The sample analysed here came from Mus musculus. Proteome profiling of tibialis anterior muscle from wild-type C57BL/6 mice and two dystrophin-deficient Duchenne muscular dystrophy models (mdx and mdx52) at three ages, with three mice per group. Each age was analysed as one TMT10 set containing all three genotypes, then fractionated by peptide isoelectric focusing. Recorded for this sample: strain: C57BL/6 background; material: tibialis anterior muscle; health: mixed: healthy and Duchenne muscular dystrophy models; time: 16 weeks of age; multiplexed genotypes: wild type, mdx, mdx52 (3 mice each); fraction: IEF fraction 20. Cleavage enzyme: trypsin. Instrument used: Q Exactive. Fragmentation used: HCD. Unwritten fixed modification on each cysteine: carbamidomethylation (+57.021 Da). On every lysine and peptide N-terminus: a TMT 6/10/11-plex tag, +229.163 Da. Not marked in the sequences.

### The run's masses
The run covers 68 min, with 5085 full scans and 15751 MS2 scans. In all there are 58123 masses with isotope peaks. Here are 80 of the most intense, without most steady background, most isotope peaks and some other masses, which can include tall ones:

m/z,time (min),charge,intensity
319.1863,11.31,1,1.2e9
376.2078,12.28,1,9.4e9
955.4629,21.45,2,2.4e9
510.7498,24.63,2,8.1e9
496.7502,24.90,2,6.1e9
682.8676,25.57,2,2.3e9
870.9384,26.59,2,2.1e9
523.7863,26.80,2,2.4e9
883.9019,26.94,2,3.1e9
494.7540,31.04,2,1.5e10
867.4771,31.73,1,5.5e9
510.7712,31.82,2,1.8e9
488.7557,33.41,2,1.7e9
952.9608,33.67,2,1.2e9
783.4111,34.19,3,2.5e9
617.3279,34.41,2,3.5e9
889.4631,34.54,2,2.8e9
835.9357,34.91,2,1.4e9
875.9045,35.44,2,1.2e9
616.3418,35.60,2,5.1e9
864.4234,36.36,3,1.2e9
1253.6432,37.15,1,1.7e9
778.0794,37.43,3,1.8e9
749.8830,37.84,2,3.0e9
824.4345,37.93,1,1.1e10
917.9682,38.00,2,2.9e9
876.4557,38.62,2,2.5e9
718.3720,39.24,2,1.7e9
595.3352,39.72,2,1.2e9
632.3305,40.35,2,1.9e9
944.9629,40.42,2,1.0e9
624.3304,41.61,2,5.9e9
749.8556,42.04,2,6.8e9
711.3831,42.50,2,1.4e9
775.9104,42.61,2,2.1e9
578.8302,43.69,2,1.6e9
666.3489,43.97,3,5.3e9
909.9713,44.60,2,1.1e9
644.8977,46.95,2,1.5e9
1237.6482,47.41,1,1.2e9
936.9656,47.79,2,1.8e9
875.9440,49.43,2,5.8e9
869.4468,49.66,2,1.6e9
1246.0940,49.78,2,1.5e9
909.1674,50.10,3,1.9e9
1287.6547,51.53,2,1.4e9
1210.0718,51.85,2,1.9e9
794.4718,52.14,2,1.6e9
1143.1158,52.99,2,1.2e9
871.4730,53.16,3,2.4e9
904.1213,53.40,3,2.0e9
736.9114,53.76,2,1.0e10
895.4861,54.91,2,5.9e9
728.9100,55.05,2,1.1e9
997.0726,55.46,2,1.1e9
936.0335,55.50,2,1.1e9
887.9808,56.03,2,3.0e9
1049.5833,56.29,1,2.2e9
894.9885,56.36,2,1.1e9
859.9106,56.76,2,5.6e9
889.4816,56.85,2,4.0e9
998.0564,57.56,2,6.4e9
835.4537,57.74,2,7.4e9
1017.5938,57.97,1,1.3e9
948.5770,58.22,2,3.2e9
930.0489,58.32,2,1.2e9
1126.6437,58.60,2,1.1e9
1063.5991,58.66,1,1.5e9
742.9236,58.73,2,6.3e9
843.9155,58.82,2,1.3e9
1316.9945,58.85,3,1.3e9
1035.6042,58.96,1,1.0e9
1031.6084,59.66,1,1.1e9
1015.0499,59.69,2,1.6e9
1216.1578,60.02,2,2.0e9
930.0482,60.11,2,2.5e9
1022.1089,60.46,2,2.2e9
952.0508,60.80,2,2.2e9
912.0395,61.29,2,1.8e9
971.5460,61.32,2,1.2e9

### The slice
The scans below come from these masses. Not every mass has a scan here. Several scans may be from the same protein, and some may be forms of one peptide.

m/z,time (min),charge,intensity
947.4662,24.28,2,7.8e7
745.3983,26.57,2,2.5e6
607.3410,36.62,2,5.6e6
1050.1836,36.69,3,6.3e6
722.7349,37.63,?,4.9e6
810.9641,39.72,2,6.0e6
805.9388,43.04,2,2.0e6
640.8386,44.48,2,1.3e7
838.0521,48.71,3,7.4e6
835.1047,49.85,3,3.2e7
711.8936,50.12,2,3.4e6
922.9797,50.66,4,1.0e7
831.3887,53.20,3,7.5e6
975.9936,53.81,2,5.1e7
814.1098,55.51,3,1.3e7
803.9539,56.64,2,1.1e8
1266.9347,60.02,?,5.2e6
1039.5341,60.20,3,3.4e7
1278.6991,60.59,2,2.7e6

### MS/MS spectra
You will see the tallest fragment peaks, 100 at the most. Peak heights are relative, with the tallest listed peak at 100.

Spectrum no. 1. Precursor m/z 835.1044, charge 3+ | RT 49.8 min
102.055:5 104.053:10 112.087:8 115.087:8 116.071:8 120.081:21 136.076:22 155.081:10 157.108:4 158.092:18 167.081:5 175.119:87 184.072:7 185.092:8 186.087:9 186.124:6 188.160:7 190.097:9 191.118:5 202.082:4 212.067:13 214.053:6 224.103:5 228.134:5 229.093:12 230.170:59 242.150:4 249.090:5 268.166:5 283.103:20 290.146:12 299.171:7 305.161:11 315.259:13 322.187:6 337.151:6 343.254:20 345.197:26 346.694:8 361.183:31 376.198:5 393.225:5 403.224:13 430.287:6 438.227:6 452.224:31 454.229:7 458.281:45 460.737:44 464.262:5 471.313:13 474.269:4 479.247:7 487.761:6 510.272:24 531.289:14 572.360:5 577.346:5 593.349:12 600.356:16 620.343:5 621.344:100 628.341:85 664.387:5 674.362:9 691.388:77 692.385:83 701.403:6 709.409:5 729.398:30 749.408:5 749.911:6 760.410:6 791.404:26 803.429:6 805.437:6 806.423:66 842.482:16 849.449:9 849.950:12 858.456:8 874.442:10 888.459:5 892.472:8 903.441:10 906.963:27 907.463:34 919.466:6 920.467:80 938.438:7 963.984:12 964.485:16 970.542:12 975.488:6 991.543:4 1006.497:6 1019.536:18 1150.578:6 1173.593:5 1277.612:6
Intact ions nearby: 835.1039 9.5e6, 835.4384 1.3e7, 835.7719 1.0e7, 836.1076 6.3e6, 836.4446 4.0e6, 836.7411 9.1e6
Matches:
1) LQEEIQLREEAEN[Deamidated]NLAAFR [confident, 99%]
Marked peaks: immonium E 102.055, immonium R-NH3 112.087, immonium F 120.081, y1-H2O+ 157.108, y1-NH3+ 158.092, y1+ 175.119, cleaved tag 230.170, int NLA 299.171, y2-NH3+ 305.161, a1+ 315.259, y2+ 322.187, b1+ 343.254, y3-NH3+ 376.198, y3+ 393.225, y4+ 464.262, b2+ 471.313, a3+ 572.360, y5+ 577.346, b3+ 600.356, y6-NH3+ 674.362, y6+ 691.388, a4+ 701.403, b4+ 729.398, b10++ 749.408, b10++ M+1 749.911, y7+ 806.423, b5+ 842.482, b12++ 849.449, b12++ M+1 849.950, b13++ 906.963, b13++ M+1 907.463, b14++ 963.984, b14++ M+1 964.485, b6+ 970.542, y9+ 1006.497

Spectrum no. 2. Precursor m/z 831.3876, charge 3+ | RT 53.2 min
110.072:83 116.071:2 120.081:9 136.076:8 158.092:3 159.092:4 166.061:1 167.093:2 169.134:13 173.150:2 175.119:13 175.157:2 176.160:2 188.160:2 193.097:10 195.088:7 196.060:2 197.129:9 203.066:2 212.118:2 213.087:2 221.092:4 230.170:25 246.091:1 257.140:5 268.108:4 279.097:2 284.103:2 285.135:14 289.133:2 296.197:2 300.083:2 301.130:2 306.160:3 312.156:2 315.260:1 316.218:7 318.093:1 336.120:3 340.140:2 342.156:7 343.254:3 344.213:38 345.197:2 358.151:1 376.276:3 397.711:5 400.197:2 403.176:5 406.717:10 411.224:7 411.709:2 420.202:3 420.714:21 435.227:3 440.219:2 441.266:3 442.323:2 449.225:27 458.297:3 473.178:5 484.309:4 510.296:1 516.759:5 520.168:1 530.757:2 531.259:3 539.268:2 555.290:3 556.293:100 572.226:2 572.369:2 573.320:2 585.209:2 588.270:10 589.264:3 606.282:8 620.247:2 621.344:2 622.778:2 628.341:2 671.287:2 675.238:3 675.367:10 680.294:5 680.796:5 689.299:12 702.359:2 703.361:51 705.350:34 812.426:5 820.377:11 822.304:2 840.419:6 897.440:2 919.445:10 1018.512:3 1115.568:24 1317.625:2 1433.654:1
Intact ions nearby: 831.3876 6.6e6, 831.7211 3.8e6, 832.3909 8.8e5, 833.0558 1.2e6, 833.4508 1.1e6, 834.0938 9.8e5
Matches:
1) NPDFHGYDSDPVVDVWNMR [confident, 99%]
Marked peaks: immonium H 110.072, immonium F 120.081, immonium Y 136.076, y1-NH3+ 158.092, immonium W 159.092, int HG-CO 167.093, int PV-CO 169.134, y1+ 175.119, int GY-CO 193.097, int HG 195.088, int PV 197.129, int DS 203.066, int PD 213.087, int GY 221.092, cleaved tag 230.170, int NM 246.091, int FH-CO 257.140, int YD 279.097, int FH 285.135, y2-NH3+ 289.133, int PVV 296.197, int DSD-H2O 300.083, int WN 301.130, y2+ 306.160, int DPV 312.156, a1+ 316.218, int DSD 318.093, int GYD 336.120, int FHG 342.156, b1+ 344.213, int HGY 358.151, int VWN 400.197, y3-NH3+ 403.176, int DPVV 411.224, b5-H2O++ 411.709, y3+ 420.202, b5++ 420.714, b6-H2O++ 440.219, b2+ 441.266, b6++ 449.225, int HGYD 473.178, int PVVDV 510.296, b7++ 530.757, b7++ M+1 531.259, b3-NH3+ 539.268, b3+ 556.293, b8++ 588.270, y4+ 606.282, b9-H2O++ 622.778, a4+ 675.367, b10-H2O++ 680.294, b10-H2O++ M+1 680.796, b10++ 689.299, b4+ 703.361, y5+ 705.350, a5+ 812.426, y6+ 820.377, b5+ 840.419, b6+ 897.440, y7+ 919.445, y8+ 1018.512, y9+ 1115.568, y11+ 1317.625

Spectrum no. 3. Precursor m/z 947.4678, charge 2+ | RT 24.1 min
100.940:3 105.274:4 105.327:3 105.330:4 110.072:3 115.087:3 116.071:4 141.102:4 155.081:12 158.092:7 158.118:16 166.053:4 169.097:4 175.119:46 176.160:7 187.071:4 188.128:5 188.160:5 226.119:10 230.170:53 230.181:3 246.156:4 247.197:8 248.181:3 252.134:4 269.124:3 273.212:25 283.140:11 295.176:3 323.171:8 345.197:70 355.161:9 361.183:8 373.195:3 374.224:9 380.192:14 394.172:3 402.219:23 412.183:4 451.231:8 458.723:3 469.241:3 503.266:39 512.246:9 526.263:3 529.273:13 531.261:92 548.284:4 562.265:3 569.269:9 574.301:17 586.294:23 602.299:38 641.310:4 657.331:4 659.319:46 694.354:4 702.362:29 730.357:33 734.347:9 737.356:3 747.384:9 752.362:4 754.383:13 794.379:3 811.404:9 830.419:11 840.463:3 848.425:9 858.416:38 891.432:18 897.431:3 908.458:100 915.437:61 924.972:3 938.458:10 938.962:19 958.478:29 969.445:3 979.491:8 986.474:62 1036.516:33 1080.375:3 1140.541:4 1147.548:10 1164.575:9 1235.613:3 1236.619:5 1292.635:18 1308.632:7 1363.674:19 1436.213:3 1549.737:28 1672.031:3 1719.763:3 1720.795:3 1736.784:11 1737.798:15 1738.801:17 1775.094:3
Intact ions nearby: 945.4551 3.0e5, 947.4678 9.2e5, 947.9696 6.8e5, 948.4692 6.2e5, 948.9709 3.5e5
Matches:
1) DGEAGAQGAPGPAGPAGER [confident, 99%]
Marked peaks: int AP-CO 141.102, int PG 155.081, y1-NH3+ 158.092, int AP 169.097, y1+ 175.119, int GE 187.071, int GAP 226.119, cleaved tag 230.170, int PGP 252.134, int GAPG 283.140, int APGP 323.171, b1+ 345.197, int PAGE 355.161, y3+ 361.183, a2+ 374.224, int PGPAG 380.192, b2+ 402.219, int PAGPAG 451.231, a3+ 503.266, y5-NH3+ 512.246, y5+ 529.273, b3+ 531.261, y6-NH3+ 569.269, a4+ 574.301, y6+ 586.294, b4+ 602.299, b5-H2O+ 641.310, y7+ 657.331, b5+ 659.319, a6+ 702.362, b6+ 730.357, y8-NH3+ 737.356, y8+ 754.383, y9-NH3+ 794.379, y9+ 811.404, a7+ 830.419, b7+ 858.416, y10-NH3+ 891.432, b8-H2O+ 897.431, y10+ 908.458, b8+ 915.437, precursor-H2O++ 938.458, precursor-H2O++ M+1 938.962, a9+ 958.478, b9-NH3+ 969.445, y11+ 979.491, b9+ 986.474, y12+ 1036.516, b11+ 1140.541, y13-NH3+ 1147.548, y13+ 1164.575, y14+ 1235.613, y14+ M+1 1236.619, y15+ 1292.635, b13+ 1308.632, y16+ 1363.674, y18+ 1549.737

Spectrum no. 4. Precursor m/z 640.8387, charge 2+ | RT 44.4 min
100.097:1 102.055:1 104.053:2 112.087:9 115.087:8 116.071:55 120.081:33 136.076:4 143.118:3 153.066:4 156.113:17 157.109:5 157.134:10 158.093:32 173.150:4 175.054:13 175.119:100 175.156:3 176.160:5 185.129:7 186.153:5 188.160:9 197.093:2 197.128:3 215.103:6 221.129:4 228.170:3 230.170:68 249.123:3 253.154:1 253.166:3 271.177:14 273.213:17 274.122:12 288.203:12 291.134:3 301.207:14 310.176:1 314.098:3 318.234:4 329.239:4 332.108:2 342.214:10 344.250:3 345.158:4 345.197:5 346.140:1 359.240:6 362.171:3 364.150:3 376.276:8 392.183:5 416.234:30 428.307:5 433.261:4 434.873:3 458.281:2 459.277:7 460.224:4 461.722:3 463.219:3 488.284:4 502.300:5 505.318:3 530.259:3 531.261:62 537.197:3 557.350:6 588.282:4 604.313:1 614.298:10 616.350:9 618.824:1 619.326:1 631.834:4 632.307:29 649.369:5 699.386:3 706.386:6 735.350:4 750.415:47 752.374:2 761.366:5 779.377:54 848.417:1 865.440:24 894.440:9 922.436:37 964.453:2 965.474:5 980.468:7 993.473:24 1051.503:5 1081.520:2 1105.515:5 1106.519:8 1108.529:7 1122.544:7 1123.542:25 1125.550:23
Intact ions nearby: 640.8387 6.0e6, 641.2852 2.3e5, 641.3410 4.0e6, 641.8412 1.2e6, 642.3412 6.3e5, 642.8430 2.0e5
Matches:
1) ADDTFE[Methyl]ALR [probable, 90%]
Marked peaks: immonium R-NH3 112.087, immonium F 120.081, y1-H2O+ 157.109, int AL-CO 157.134, y1-NH3+ 158.093, y1+ 175.119, int AL 185.129, int E[Methyl]A-H2O 197.093, int E[Methyl]A 215.103, int TF-CO 221.129, cleaved tag 230.170, int TF 249.123, y2-NH3+ 271.177, a1+ 273.213, y2+ 288.203, int FE[Methyl] 291.134, b1+ 301.207, int DDT-H2O 314.098, int DDT 332.108, y3-NH3+ 342.214, int DTF-H2O 346.140, y3+ 359.240, int FE[Methyl]A 362.171, int DTF 364.150, int TFE[Methyl] 392.183, b2+ 416.234, int TFE[Methyl]A 463.219, y4+ 502.300, b3+ 531.261, a4+ 604.313, b4-H2O+ 614.298, precursor-H2O++ 631.834, b4+ 632.307, y5+ 649.369, y6+ 750.415, b5-H2O+ 761.366, b5+ 779.377, y7-NH3+ 848.417, y7+ 865.440, a6+ 894.440, b6+ 922.436, a7+ 965.474, y8+ 980.468, b7+ 993.473

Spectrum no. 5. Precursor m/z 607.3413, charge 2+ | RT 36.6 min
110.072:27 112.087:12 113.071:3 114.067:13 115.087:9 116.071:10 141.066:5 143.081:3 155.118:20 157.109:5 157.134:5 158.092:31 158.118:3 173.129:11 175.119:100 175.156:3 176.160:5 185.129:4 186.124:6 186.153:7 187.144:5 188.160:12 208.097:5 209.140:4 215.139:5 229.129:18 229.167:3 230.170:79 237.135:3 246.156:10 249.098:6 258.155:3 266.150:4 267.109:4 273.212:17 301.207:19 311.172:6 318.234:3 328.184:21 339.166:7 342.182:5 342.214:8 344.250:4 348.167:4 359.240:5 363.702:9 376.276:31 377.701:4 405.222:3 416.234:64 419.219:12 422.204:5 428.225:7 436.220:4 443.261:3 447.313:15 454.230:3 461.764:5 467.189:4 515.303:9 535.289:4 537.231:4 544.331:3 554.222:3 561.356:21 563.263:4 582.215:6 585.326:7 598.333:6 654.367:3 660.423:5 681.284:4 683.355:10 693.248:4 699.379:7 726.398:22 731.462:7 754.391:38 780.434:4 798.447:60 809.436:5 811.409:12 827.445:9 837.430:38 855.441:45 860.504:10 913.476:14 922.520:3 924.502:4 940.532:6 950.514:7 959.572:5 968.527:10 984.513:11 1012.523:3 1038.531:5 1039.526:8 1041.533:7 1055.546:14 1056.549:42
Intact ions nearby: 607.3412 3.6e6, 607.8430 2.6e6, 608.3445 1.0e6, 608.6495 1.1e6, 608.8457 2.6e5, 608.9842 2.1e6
Matches:
1) ADVD[Dehydrated]AATLAR [probable, 90%]
Marked peaks: immonium R-NH3 112.087, int AA-CO 115.087, int AA 143.081, y1-H2O+ 157.109, int LA-CO 157.134, y1-NH3+ 158.092, y1+ 175.119, int LA 185.129, int TL-CO 187.144, int TL 215.139, y2-NH3+ 229.129, cleaved tag 230.170, y2+ 246.156, a1+ 273.212, b1+ 301.207, int VD[Dehydrated]AA 339.166, y3-NH3+ 342.214, y3+ 359.240, b2+ 416.234, y4-NH3+ 443.261, b3+ 515.303, precursor-H2O++ 598.333, b5+ 683.355, y7+ 699.379, a6+ 726.398, b6+ 754.391, y8-H2O+ 780.434, y8+ 798.447, a7+ 827.445, b7-H2O+ 837.430, b7+ 855.441, y9+ 913.476, a8+ 940.532, b8-H2O+ 950.514, b8+ 968.527

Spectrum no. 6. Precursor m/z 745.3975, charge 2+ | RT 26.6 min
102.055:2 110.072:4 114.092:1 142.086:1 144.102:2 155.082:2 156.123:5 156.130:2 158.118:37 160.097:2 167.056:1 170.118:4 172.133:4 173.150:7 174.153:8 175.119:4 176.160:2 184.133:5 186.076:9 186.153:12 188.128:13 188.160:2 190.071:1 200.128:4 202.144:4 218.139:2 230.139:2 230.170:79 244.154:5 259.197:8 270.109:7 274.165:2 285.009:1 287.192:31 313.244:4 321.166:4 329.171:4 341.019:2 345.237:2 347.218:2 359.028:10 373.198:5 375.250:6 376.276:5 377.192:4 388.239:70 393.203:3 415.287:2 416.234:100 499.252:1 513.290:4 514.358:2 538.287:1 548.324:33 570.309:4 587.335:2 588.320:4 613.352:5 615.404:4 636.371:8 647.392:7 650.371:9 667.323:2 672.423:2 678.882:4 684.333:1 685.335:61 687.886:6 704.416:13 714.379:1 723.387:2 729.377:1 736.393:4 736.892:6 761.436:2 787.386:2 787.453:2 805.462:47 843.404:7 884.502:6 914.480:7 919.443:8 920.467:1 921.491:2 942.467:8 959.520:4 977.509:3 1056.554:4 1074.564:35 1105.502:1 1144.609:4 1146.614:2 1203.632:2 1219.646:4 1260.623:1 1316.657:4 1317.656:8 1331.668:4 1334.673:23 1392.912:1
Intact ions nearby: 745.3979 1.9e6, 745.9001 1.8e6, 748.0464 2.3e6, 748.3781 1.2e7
Matches:
1) GEPGDTGVKGD [confident, 99%]
Marked peaks: immonium E 102.055, int PG 155.082, cleaved tag 230.170, a1+ 259.197, int PGD 270.109, b1+ 287.192, a2+ 388.239, int KG 415.287, b2+ 416.234, b3+ 513.290, int GVK 514.358, y3+ 548.324, b4+ 570.309, int TGVK 615.404, y4+ 647.392, b9++ 650.371, b5-H2O+ 667.323, b10++ 678.882, b5+ 685.335, y5+ 704.416, precursor-H2O++ 736.393, precursor-NH3++ 736.892, y6-H2O+ 787.453, y6+ 805.462, b7+ 843.404, a8+ 914.480, b8+ 942.467, y8+ 977.509, y9-H2O+ 1056.554, y9+ 1074.564

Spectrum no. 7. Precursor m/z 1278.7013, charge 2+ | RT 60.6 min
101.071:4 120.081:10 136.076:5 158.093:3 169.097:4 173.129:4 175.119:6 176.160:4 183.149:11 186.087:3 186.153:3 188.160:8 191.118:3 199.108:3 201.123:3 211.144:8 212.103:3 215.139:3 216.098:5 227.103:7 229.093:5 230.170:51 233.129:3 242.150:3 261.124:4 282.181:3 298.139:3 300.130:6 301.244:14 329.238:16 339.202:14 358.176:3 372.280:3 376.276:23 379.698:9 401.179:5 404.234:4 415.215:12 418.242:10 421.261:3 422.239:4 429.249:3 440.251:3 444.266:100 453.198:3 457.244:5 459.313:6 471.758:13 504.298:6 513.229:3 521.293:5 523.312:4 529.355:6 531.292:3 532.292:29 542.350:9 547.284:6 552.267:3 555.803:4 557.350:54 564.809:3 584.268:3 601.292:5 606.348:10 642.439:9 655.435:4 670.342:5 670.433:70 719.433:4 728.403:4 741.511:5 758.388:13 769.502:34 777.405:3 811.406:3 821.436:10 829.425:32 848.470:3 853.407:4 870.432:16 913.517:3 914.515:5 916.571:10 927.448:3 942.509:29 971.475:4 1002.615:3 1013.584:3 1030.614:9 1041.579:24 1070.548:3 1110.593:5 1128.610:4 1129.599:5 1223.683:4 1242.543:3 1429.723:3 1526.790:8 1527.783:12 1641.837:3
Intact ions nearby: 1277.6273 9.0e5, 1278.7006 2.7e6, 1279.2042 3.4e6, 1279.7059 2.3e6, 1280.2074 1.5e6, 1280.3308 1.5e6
Matches:
1) VDLLVFNPPYVVTPPEEVGSR [confident, 99%]
Marked peaks: immonium F 120.081, immonium Y 136.076, y1-NH3+ 158.093, int VT-CO 173.129, y1+ 175.119, int TP 199.108, int VT 201.123, int NP 212.103, int PE 227.103, cleaved tag 230.170, int PY-CO 233.129, int PY 261.124, a1+ 301.244, b1+ 329.238, int PPY 358.176, y4+ 418.242, b2+ 444.266, int PPEE 453.198, int PPYV 457.244, a3+ 529.355, y5+ 547.284, int PPEEV 552.267, b3+ 557.350, a4+ 642.439, b4+ 670.433, a5+ 741.511, b5+ 769.502, y8-NH3+ 853.407, y8+ 870.432, b6+ 916.571, y9+ 971.475, a7+ 1002.615, b7-NH3+ 1013.584, b7+ 1030.614, y10+ 1070.548, y13+ 1429.723, y14+ 1526.790, y14+ M+1 1527.783

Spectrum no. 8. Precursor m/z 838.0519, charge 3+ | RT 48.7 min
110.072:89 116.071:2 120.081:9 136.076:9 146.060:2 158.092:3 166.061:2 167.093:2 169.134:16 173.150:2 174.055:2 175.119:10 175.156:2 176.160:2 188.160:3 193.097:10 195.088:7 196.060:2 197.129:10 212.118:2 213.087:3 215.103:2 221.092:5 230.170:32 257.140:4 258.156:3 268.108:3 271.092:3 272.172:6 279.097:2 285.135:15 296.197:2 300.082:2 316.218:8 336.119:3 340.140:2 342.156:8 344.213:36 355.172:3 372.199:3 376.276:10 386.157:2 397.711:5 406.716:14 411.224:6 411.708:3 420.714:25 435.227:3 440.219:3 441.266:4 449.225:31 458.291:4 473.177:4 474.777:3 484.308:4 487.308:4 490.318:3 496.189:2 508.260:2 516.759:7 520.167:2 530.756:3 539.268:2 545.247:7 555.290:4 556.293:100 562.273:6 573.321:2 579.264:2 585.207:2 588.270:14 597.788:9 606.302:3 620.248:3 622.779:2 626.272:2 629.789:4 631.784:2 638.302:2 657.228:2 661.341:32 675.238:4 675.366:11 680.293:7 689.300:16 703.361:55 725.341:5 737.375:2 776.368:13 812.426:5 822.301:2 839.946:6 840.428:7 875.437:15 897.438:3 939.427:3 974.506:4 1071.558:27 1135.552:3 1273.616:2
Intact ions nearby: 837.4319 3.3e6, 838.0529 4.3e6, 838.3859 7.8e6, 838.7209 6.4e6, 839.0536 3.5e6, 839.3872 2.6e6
Relative to scan 2, this peptide measures about 19.99 Da heavier. Shared peaks include that scan's b5+, b5++, b6+, b6++, b7++, b8++, b10++ and y1+. Shifted by that mass: that scan's y4+ to 626.272, y5+ to 725.341, y7+ to 939.427, y9+ to 1135.552.
Matches:
1) NPDFHGYDSDPVVDVW[Trp->Kynurenin]NM[Oxidation]R [probable, 90%]
Marked peaks: immonium H 110.072, immonium F 120.081, immonium Y 136.076, y1-NH3+ 158.092, int HG-CO 167.093, int PV-CO 169.134, y1+ 175.119, int GY-CO 193.097, int HG 195.088, int PV 197.129, int PD 213.087, int VD 215.103, int GY 221.092, cleaved tag 230.170, int FH-CO 257.140, y2-CH4SO+ 258.156, int YD 279.097, int FH 285.135, int PVV 296.197, a1+ 316.218, int GYD 336.119, int FHG 342.156, b1+ 344.213, y3-CH4SO+ 372.199, int DPVV 411.224, b5-H2O++ 411.708, b5++ 420.714, b6-H2O++ 440.219, b2+ 441.266, b6++ 449.225, int HGYD 473.177, b7++ 530.756, b3-NH3+ 539.268, b3+ 556.293, y4-CH4SO+ 562.273, b8-H2O++ 579.264, b8++ 588.270, b9-H2O++ 622.779, y4+ 626.272, b9++ 631.784, y5-CH4SO+ 661.341, a4+ 675.366, b10-H2O++ 680.293, b10++ 689.300, b4+ 703.361, y5+ 725.341, y6-CH4SO+ 776.368, a5+ 812.426, b5+ 840.428, y7-CH4SO+ 875.437, b6+ 897.438, y7+ 939.427, y8-CH4SO+ 974.506, y9-CH4SO+ 1071.558, y9+ 1135.552, y11-CH4SO+ 1273.616

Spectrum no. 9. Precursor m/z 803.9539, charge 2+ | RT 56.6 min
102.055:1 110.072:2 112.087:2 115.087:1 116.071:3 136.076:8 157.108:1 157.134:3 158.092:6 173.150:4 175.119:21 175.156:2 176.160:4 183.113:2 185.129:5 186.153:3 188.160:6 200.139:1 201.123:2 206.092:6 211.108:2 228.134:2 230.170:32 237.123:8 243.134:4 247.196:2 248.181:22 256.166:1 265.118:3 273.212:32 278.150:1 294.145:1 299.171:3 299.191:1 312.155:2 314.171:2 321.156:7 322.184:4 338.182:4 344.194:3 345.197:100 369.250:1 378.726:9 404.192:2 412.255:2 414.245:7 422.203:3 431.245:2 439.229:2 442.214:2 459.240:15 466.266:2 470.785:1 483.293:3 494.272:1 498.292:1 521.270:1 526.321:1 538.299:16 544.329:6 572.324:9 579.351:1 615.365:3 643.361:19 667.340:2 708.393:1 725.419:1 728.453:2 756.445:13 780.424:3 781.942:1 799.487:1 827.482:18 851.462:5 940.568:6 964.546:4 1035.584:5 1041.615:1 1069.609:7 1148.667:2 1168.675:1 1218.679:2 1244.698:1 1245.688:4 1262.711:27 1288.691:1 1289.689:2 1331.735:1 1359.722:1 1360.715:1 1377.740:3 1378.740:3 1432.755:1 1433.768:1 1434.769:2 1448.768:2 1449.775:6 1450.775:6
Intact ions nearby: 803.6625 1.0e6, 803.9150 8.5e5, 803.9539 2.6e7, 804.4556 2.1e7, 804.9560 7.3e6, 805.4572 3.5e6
Matches:
1) N[Deamidated]NIALALEVTYR [confident, 99%]
Marked peaks: immonium E 102.055, immonium R-NH3 112.087, immonium Y 136.076, y1-H2O+ 157.108, int IA-CO 157.134, y1-NH3+ 158.092, y1+ 175.119, int VT-H2O 183.113, int IA 185.129, int NI-CO 200.139, int VT 201.123, int NI 228.134, cleaved tag 230.170, int TY-CO 237.123, int LE 243.134, int ALA 256.166, int TY 265.118, int NIA 299.171, int ALE 314.171, y2-NH3+ 321.156, y2+ 338.182, b1+ 345.197, int IALA 369.250, int NIAL 412.255, y3-NH3+ 422.203, a2+ 431.245, y3+ 439.229, b2-NH3+ 442.214, b2+ 459.240, y4-NH3+ 521.270, y4+ 538.299, a3+ 544.329, b3+ 572.324, a4+ 615.365, b4+ 643.361, y5+ 667.340, a5+ 728.453, b5+ 756.445, y6+ 780.424, a6+ 799.487, b6+ 827.482, y7+ 851.462, b7+ 940.568, y8+ 964.546, y9+ 1035.584, a8+ 1041.615, b8+ 1069.609, y10+ 1148.667, b9+ 1168.675, y11-H2O+ 1244.698, y11-NH3+ 1245.688, y11+ 1262.711

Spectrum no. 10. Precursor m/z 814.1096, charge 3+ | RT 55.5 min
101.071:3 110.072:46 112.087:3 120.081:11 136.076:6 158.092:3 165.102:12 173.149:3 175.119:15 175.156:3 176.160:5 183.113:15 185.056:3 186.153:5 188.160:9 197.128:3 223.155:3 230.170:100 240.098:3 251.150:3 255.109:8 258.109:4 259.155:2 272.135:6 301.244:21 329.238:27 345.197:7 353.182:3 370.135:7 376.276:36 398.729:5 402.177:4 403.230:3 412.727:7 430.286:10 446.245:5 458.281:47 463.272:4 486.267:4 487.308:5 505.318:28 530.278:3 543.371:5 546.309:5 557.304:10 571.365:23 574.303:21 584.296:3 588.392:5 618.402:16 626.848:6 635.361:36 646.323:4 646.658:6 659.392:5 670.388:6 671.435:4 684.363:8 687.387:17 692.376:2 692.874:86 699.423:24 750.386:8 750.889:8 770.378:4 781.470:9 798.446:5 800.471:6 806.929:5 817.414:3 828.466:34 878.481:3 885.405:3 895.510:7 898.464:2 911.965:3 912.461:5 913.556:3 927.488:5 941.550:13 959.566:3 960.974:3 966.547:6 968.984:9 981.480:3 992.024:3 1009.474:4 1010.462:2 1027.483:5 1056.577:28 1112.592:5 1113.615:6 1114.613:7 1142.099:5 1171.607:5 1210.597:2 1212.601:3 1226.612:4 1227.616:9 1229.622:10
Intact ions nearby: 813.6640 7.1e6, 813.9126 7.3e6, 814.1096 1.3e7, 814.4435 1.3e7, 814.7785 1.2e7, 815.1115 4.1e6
Matches:
1) VELQELN[Deamidated]DRFANYIEK [confident, 99%]
Marked peaks: immonium Q 101.071, immonium R-NH3 112.087, immonium F 120.081, immonium Y 136.076, cleaved tag 230.170, int QE-H2O 240.098, int QE 258.109, int DR 272.135, a1+ 301.244, b1+ 329.238, y1+ 376.276, a2+ 430.286, b2+ 458.281, y2-H2O+ 487.308, y2+ 505.318, a3+ 543.371, b3+ 571.365, y3+ 618.402, y8-NH3++ 626.848, y8++ 635.361, y9-NH3++ 684.363, y9++ 692.874, b4+ 699.423, y10++ 750.386, y10++ M+1 750.889, y4+ 781.470, a5+ 800.471, y11++ 806.929, b5+ 828.466, y5-NH3+ 878.481, y5+ 895.510, b13++ 911.965, b13++ M+1 912.461, a6+ 913.556, b6+ 941.550, y6+ 966.547, y14++ 992.024, b7+ 1056.577, y7+ 1113.615, y7+ M+1 1114.613, b8+ 1171.607

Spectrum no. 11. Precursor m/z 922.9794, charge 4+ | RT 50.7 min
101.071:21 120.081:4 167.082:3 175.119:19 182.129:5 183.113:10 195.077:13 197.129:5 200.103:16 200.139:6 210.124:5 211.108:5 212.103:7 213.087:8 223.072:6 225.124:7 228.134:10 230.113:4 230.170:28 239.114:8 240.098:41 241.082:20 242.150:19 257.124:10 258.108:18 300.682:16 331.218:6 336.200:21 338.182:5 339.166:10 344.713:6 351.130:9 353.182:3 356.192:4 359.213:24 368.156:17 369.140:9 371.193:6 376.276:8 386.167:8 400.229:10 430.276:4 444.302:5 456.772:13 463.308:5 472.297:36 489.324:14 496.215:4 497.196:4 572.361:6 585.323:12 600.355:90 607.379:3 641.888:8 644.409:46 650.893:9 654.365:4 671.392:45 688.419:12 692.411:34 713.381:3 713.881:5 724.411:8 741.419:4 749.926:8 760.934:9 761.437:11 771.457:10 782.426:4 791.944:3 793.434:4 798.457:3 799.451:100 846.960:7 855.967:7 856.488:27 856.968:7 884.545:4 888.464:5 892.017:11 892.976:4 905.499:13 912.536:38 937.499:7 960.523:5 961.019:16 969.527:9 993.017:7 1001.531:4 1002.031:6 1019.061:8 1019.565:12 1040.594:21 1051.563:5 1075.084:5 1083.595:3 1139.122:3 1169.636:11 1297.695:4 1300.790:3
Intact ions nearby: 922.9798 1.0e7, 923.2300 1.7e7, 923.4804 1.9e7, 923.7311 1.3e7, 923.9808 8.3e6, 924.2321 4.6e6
Matches:
1) ELQAQLQEQQVQVEMDM[Oxidation]SKPDLTAALRD [possible, 50%]
2) ELQAQLQEQQVQVEM[Oxidation]DMSKPDLTAALRD [unlikely, 35%]
Localization is not certain.
Marked peaks, taking the likeliest candidate: immonium Q 101.071, cleaved tag 230.170, a1+ 331.218, int LQE-H2O 353.182, int QQV 356.192, b1+ 359.213, int QEQ-H2O 368.156, int LQE 371.193, int QEQ 386.167, a2+ 444.302, b2+ 472.297, a3+ 572.361, b3+ 600.355, b4-NH3+ 654.365, b4+ 671.392, y7-H2O+ 741.419, a5+ 771.457, b5-NH3+ 782.426, b5+ 799.451, a6+ 884.545, b6+ 912.536, b7+ 1040.594, b8+ 1169.636, b9+ 1297.695

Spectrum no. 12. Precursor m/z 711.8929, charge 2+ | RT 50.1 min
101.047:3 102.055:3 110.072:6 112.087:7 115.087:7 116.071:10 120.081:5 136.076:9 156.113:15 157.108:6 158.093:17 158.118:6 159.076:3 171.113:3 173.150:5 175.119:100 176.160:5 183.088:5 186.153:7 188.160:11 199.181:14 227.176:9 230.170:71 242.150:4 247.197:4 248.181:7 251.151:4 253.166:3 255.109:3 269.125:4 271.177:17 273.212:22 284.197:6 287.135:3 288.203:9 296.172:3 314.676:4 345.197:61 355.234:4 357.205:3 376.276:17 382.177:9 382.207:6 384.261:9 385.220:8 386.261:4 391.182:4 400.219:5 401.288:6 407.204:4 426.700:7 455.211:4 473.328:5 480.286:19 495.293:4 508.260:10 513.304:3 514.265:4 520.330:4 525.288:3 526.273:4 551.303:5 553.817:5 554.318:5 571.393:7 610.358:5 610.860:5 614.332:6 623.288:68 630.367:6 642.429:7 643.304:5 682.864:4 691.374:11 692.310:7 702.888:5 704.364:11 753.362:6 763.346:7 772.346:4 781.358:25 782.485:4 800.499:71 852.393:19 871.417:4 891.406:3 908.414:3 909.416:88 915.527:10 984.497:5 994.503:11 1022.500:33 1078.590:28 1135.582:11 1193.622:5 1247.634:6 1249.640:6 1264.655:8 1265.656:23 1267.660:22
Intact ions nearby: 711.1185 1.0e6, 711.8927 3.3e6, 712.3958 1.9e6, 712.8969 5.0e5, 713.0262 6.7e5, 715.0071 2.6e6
Matches:
1) DYDSAAGLLIR [confident, 99%]
Marked peaks: immonium R-NH3 112.087, immonium Y 136.076, y1-H2O+ 157.108, y1-NH3+ 158.093, int SA 159.076, int GL 171.113, y1+ 175.119, int LL-CO 199.181, int LL 227.176, cleaved tag 230.170, int AGL 242.150, y2-NH3+ 271.177, int GLL 284.197, int SAAG 287.135, y2+ 288.203, b1+ 345.197, int AGLL 355.234, y3-NH3+ 384.261, y3+ 401.288, b2+ 508.260, y5+ 571.393, b3+ 623.288, y6+ 642.429, b4-H2O+ 692.310, precursor-H2O++ 702.888, a5+ 753.362, b5-H2O+ 763.346, b5+ 781.358, y8-H2O+ 782.485, y8+ 800.499, b6+ 852.393, b7-H2O+ 891.406, b7+ 909.416, y9+ 915.527, a8+ 994.503, b8+ 1022.500, y10+ 1078.590, b9+ 1135.582

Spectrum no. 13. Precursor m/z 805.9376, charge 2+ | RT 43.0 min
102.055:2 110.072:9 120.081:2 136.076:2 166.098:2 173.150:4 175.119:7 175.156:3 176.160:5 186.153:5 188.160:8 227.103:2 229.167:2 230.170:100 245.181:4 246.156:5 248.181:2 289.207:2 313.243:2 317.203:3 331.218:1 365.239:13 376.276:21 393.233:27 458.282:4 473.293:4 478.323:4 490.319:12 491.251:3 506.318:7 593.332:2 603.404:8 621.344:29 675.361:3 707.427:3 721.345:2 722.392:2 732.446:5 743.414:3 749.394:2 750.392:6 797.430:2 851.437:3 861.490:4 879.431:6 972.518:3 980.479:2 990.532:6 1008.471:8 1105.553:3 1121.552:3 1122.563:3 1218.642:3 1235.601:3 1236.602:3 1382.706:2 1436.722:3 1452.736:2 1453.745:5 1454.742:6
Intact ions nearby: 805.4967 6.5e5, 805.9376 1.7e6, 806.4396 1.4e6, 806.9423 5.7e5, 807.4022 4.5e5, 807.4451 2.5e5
Matches:
1) YIDQ[Deamidated]EELNK [confident, 99%]
Marked peaks: immonium E 102.055, immonium Y 136.076, cleaved tag 230.170, a1+ 365.239, y1+ 376.276, b1+ 393.233, y2-NH3+ 473.293, a2+ 478.323, y2+ 490.319, b2+ 506.318, y3+ 603.404, b3+ 621.344, a4+ 722.392, y4+ 732.446, b4+ 750.392, precursor-NH3++ 797.430, a5+ 851.437, y5+ 861.490, b5+ 879.431, y6-H2O+ 972.518, a6+ 980.479, y6+ 990.532, b6+ 1008.471, y7+ 1105.553, b7+ 1121.552, b7+ M+1 1122.563, y8+ 1218.642, b8+ 1235.601, b8+ M+1 1236.602

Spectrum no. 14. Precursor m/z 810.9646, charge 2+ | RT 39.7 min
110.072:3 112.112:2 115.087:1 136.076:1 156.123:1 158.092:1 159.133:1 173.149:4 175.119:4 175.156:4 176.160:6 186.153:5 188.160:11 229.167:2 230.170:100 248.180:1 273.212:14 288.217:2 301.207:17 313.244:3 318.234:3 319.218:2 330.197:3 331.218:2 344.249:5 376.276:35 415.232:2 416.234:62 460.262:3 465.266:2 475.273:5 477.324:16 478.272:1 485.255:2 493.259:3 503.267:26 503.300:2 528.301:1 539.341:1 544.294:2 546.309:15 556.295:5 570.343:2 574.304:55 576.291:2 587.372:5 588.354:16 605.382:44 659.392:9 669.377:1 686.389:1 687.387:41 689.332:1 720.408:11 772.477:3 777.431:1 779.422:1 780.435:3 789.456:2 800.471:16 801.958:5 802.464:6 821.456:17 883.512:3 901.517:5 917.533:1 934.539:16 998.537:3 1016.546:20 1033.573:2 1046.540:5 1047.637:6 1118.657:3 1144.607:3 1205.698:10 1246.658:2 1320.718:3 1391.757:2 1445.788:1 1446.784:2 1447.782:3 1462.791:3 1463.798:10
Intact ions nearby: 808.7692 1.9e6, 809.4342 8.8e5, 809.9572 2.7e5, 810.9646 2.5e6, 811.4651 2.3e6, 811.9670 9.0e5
Matches:
1) ADSAILTDQTK [confident, 99%]
Marked peaks: cleaved tag 230.170, a1+ 273.212, b1+ 301.207, y1+ 376.276, b2+ 416.234, a3+ 475.273, y2+ 477.324, b3-H2O+ 485.255, b3+ 503.267, a4+ 546.309, b4-H2O+ 556.295, b4+ 574.304, y3-H2O+ 587.372, y3-NH3+ 588.354, y3+ 605.382, a5+ 659.392, b5-H2O+ 669.377, b5+ 687.387, y4+ 720.408, a6+ 772.477, b6+ 800.471, precursor-H2O++ 801.958, precursor-H2O++ M+1 802.464, y5+ 821.456, b7-H2O+ 883.512, b7+ 901.517, y6+ 934.539, b8-H2O+ 998.537, b8+ 1016.546, y8+ 1118.657, b9+ 1144.607, y9+ 1205.698, y10+ 1320.718

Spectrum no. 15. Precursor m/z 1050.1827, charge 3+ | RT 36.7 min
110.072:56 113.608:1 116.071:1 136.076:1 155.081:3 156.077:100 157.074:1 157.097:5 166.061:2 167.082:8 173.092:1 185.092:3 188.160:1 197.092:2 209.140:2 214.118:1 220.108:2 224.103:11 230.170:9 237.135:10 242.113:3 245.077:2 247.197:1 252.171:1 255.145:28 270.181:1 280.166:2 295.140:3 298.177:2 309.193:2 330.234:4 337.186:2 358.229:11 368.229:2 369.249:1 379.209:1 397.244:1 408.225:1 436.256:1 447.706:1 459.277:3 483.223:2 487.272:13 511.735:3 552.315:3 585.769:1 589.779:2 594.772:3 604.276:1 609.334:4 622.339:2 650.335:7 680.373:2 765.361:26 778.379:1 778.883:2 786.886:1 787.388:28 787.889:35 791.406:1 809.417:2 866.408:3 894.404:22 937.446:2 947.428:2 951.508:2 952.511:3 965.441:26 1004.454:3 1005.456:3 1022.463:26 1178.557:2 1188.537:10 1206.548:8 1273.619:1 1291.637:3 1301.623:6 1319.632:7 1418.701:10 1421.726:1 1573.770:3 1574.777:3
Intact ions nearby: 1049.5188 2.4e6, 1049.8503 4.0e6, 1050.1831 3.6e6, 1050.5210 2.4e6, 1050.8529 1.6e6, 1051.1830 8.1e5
Matches: unidentified

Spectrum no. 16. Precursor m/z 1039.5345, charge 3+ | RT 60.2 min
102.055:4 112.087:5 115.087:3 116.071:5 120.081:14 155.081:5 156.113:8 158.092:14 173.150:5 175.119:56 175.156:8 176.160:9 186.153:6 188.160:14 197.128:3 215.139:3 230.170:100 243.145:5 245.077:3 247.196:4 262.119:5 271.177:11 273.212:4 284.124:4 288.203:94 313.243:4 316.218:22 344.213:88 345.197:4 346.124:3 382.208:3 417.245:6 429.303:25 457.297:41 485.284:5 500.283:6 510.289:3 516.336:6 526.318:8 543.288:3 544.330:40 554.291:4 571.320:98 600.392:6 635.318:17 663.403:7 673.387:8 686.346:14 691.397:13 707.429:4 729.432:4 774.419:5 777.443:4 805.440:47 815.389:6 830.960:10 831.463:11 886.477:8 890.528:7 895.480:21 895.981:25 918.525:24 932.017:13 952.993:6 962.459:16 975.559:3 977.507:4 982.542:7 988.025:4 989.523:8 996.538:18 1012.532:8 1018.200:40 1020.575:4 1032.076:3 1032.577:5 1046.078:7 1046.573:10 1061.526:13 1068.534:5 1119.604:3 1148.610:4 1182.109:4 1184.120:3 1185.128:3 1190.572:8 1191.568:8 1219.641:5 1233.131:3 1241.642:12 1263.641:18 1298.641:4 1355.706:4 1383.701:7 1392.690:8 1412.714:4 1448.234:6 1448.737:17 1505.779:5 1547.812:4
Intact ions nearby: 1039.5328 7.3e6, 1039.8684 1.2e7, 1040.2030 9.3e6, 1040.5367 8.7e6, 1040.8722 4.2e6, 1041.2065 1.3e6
Matches:
1) NLSFNITEDELKEVFEDAM[Oxidation]EIR [confident, 99%]
Marked peaks: immonium E 102.055, immonium R-NH3 112.087, immonium F 120.081, y1-NH3+ 158.092, y1+ 175.119, int IT-H2O 197.128, int IT 215.139, cleaved tag 230.170, int ED 245.077, int FN 262.119, y2-NH3+ 271.177, y2+ 288.203, a1+ 316.218, b1+ 344.213, int TED 346.124, y3+ 417.245, a2+ 429.303, b2+ 457.297, y4-CH4SO+ 500.283, a3+ 516.336, b3-H2O+ 526.318, b3+ 544.330, y5-CH4SO+ 571.320, int ELK 600.392, y5+ 635.318, a4+ 663.403, b4-H2O+ 673.387, y6-CH4SO+ 686.346, b4+ 691.397, int ELKE 729.432, a5+ 777.443, b5+ 805.440, y7-CH4SO+ 815.389, a6+ 890.528, b6+ 918.525, b12++ 932.017, y8-CH4SO+ 962.459, b13-NH3++ 988.025, b13++ 996.538, precursor-CH4SO+++ 1018.200, b14++ 1046.078, b14++ M+1 1046.573, y9-CH4SO+ 1061.526, b15++ 1119.604, b8+ 1148.610, b16++ 1184.120, y10-CH4SO+ 1190.572, y10-CH4SO+ M+1 1191.568, b17-NH3++ 1233.131, b17++ 1241.642, b9+ 1263.641, b10+ 1392.690, b11+ 1505.779

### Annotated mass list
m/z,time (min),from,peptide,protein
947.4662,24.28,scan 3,DGEAGAQGAPGPAGPAGER,Col1a1
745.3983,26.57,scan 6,GEPGDTGVKGD,Col1a1
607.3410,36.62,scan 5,ADVD[Dehydrated]AATLAR,Des
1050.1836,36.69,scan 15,no label,-
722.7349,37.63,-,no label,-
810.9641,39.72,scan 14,ADSAILTDQTK,Unc45b
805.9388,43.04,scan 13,YIDQ[Deamidated]EELNK,Hsp90ab1 (or a close relative)
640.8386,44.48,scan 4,ADDTFE[Methyl]ALR,Elob
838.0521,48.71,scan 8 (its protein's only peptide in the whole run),NPDFHGYDSDPVVDVW[Trp->Kynurenin]NM[Oxidation]R,Ndufb11 (rests on one peptide)
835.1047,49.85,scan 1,LQEEIQLREEAEN[Deamidated]NLAAFR,Des
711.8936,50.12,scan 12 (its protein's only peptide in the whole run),DYDSAAGLLIR,Ralgapb (rests on one peptide)
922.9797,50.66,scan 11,ELQAQLQEQQVQVEMDM[Oxidation]SKPDLTAALRD (site uncertain),Des
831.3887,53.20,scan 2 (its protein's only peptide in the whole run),NPDFHGYDSDPVVDVWNMR,Ndufb11 (rests on one peptide)
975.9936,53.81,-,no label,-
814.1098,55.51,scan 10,VELQELN[Deamidated]DRFANYIEK,Des
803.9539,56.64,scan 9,N[Deamidated]NIALALEVTYR,Atp5pb
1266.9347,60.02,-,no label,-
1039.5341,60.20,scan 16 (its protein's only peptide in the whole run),NLSFNITEDELKEVFEDAM[Oxidation]EIR,Ncl (rests on one peptide)
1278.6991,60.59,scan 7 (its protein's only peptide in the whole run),VDLLVFNPPYVVTPPEEVGSR,Hemk2 (rests on one peptide)

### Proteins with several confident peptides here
- Scans 1, 5, 10 and 11: 4 peptides of Desmin (Des, P31001). These scans cover residues 109-124, 193-221 and 248-275 of its 469 residues.
- Scans 3 and 6: 2 peptides of Collagen alpha-1(I) chain (Col1a1, P11087). These scans cover residues 602-620 and 816-826 of its 1453 residues.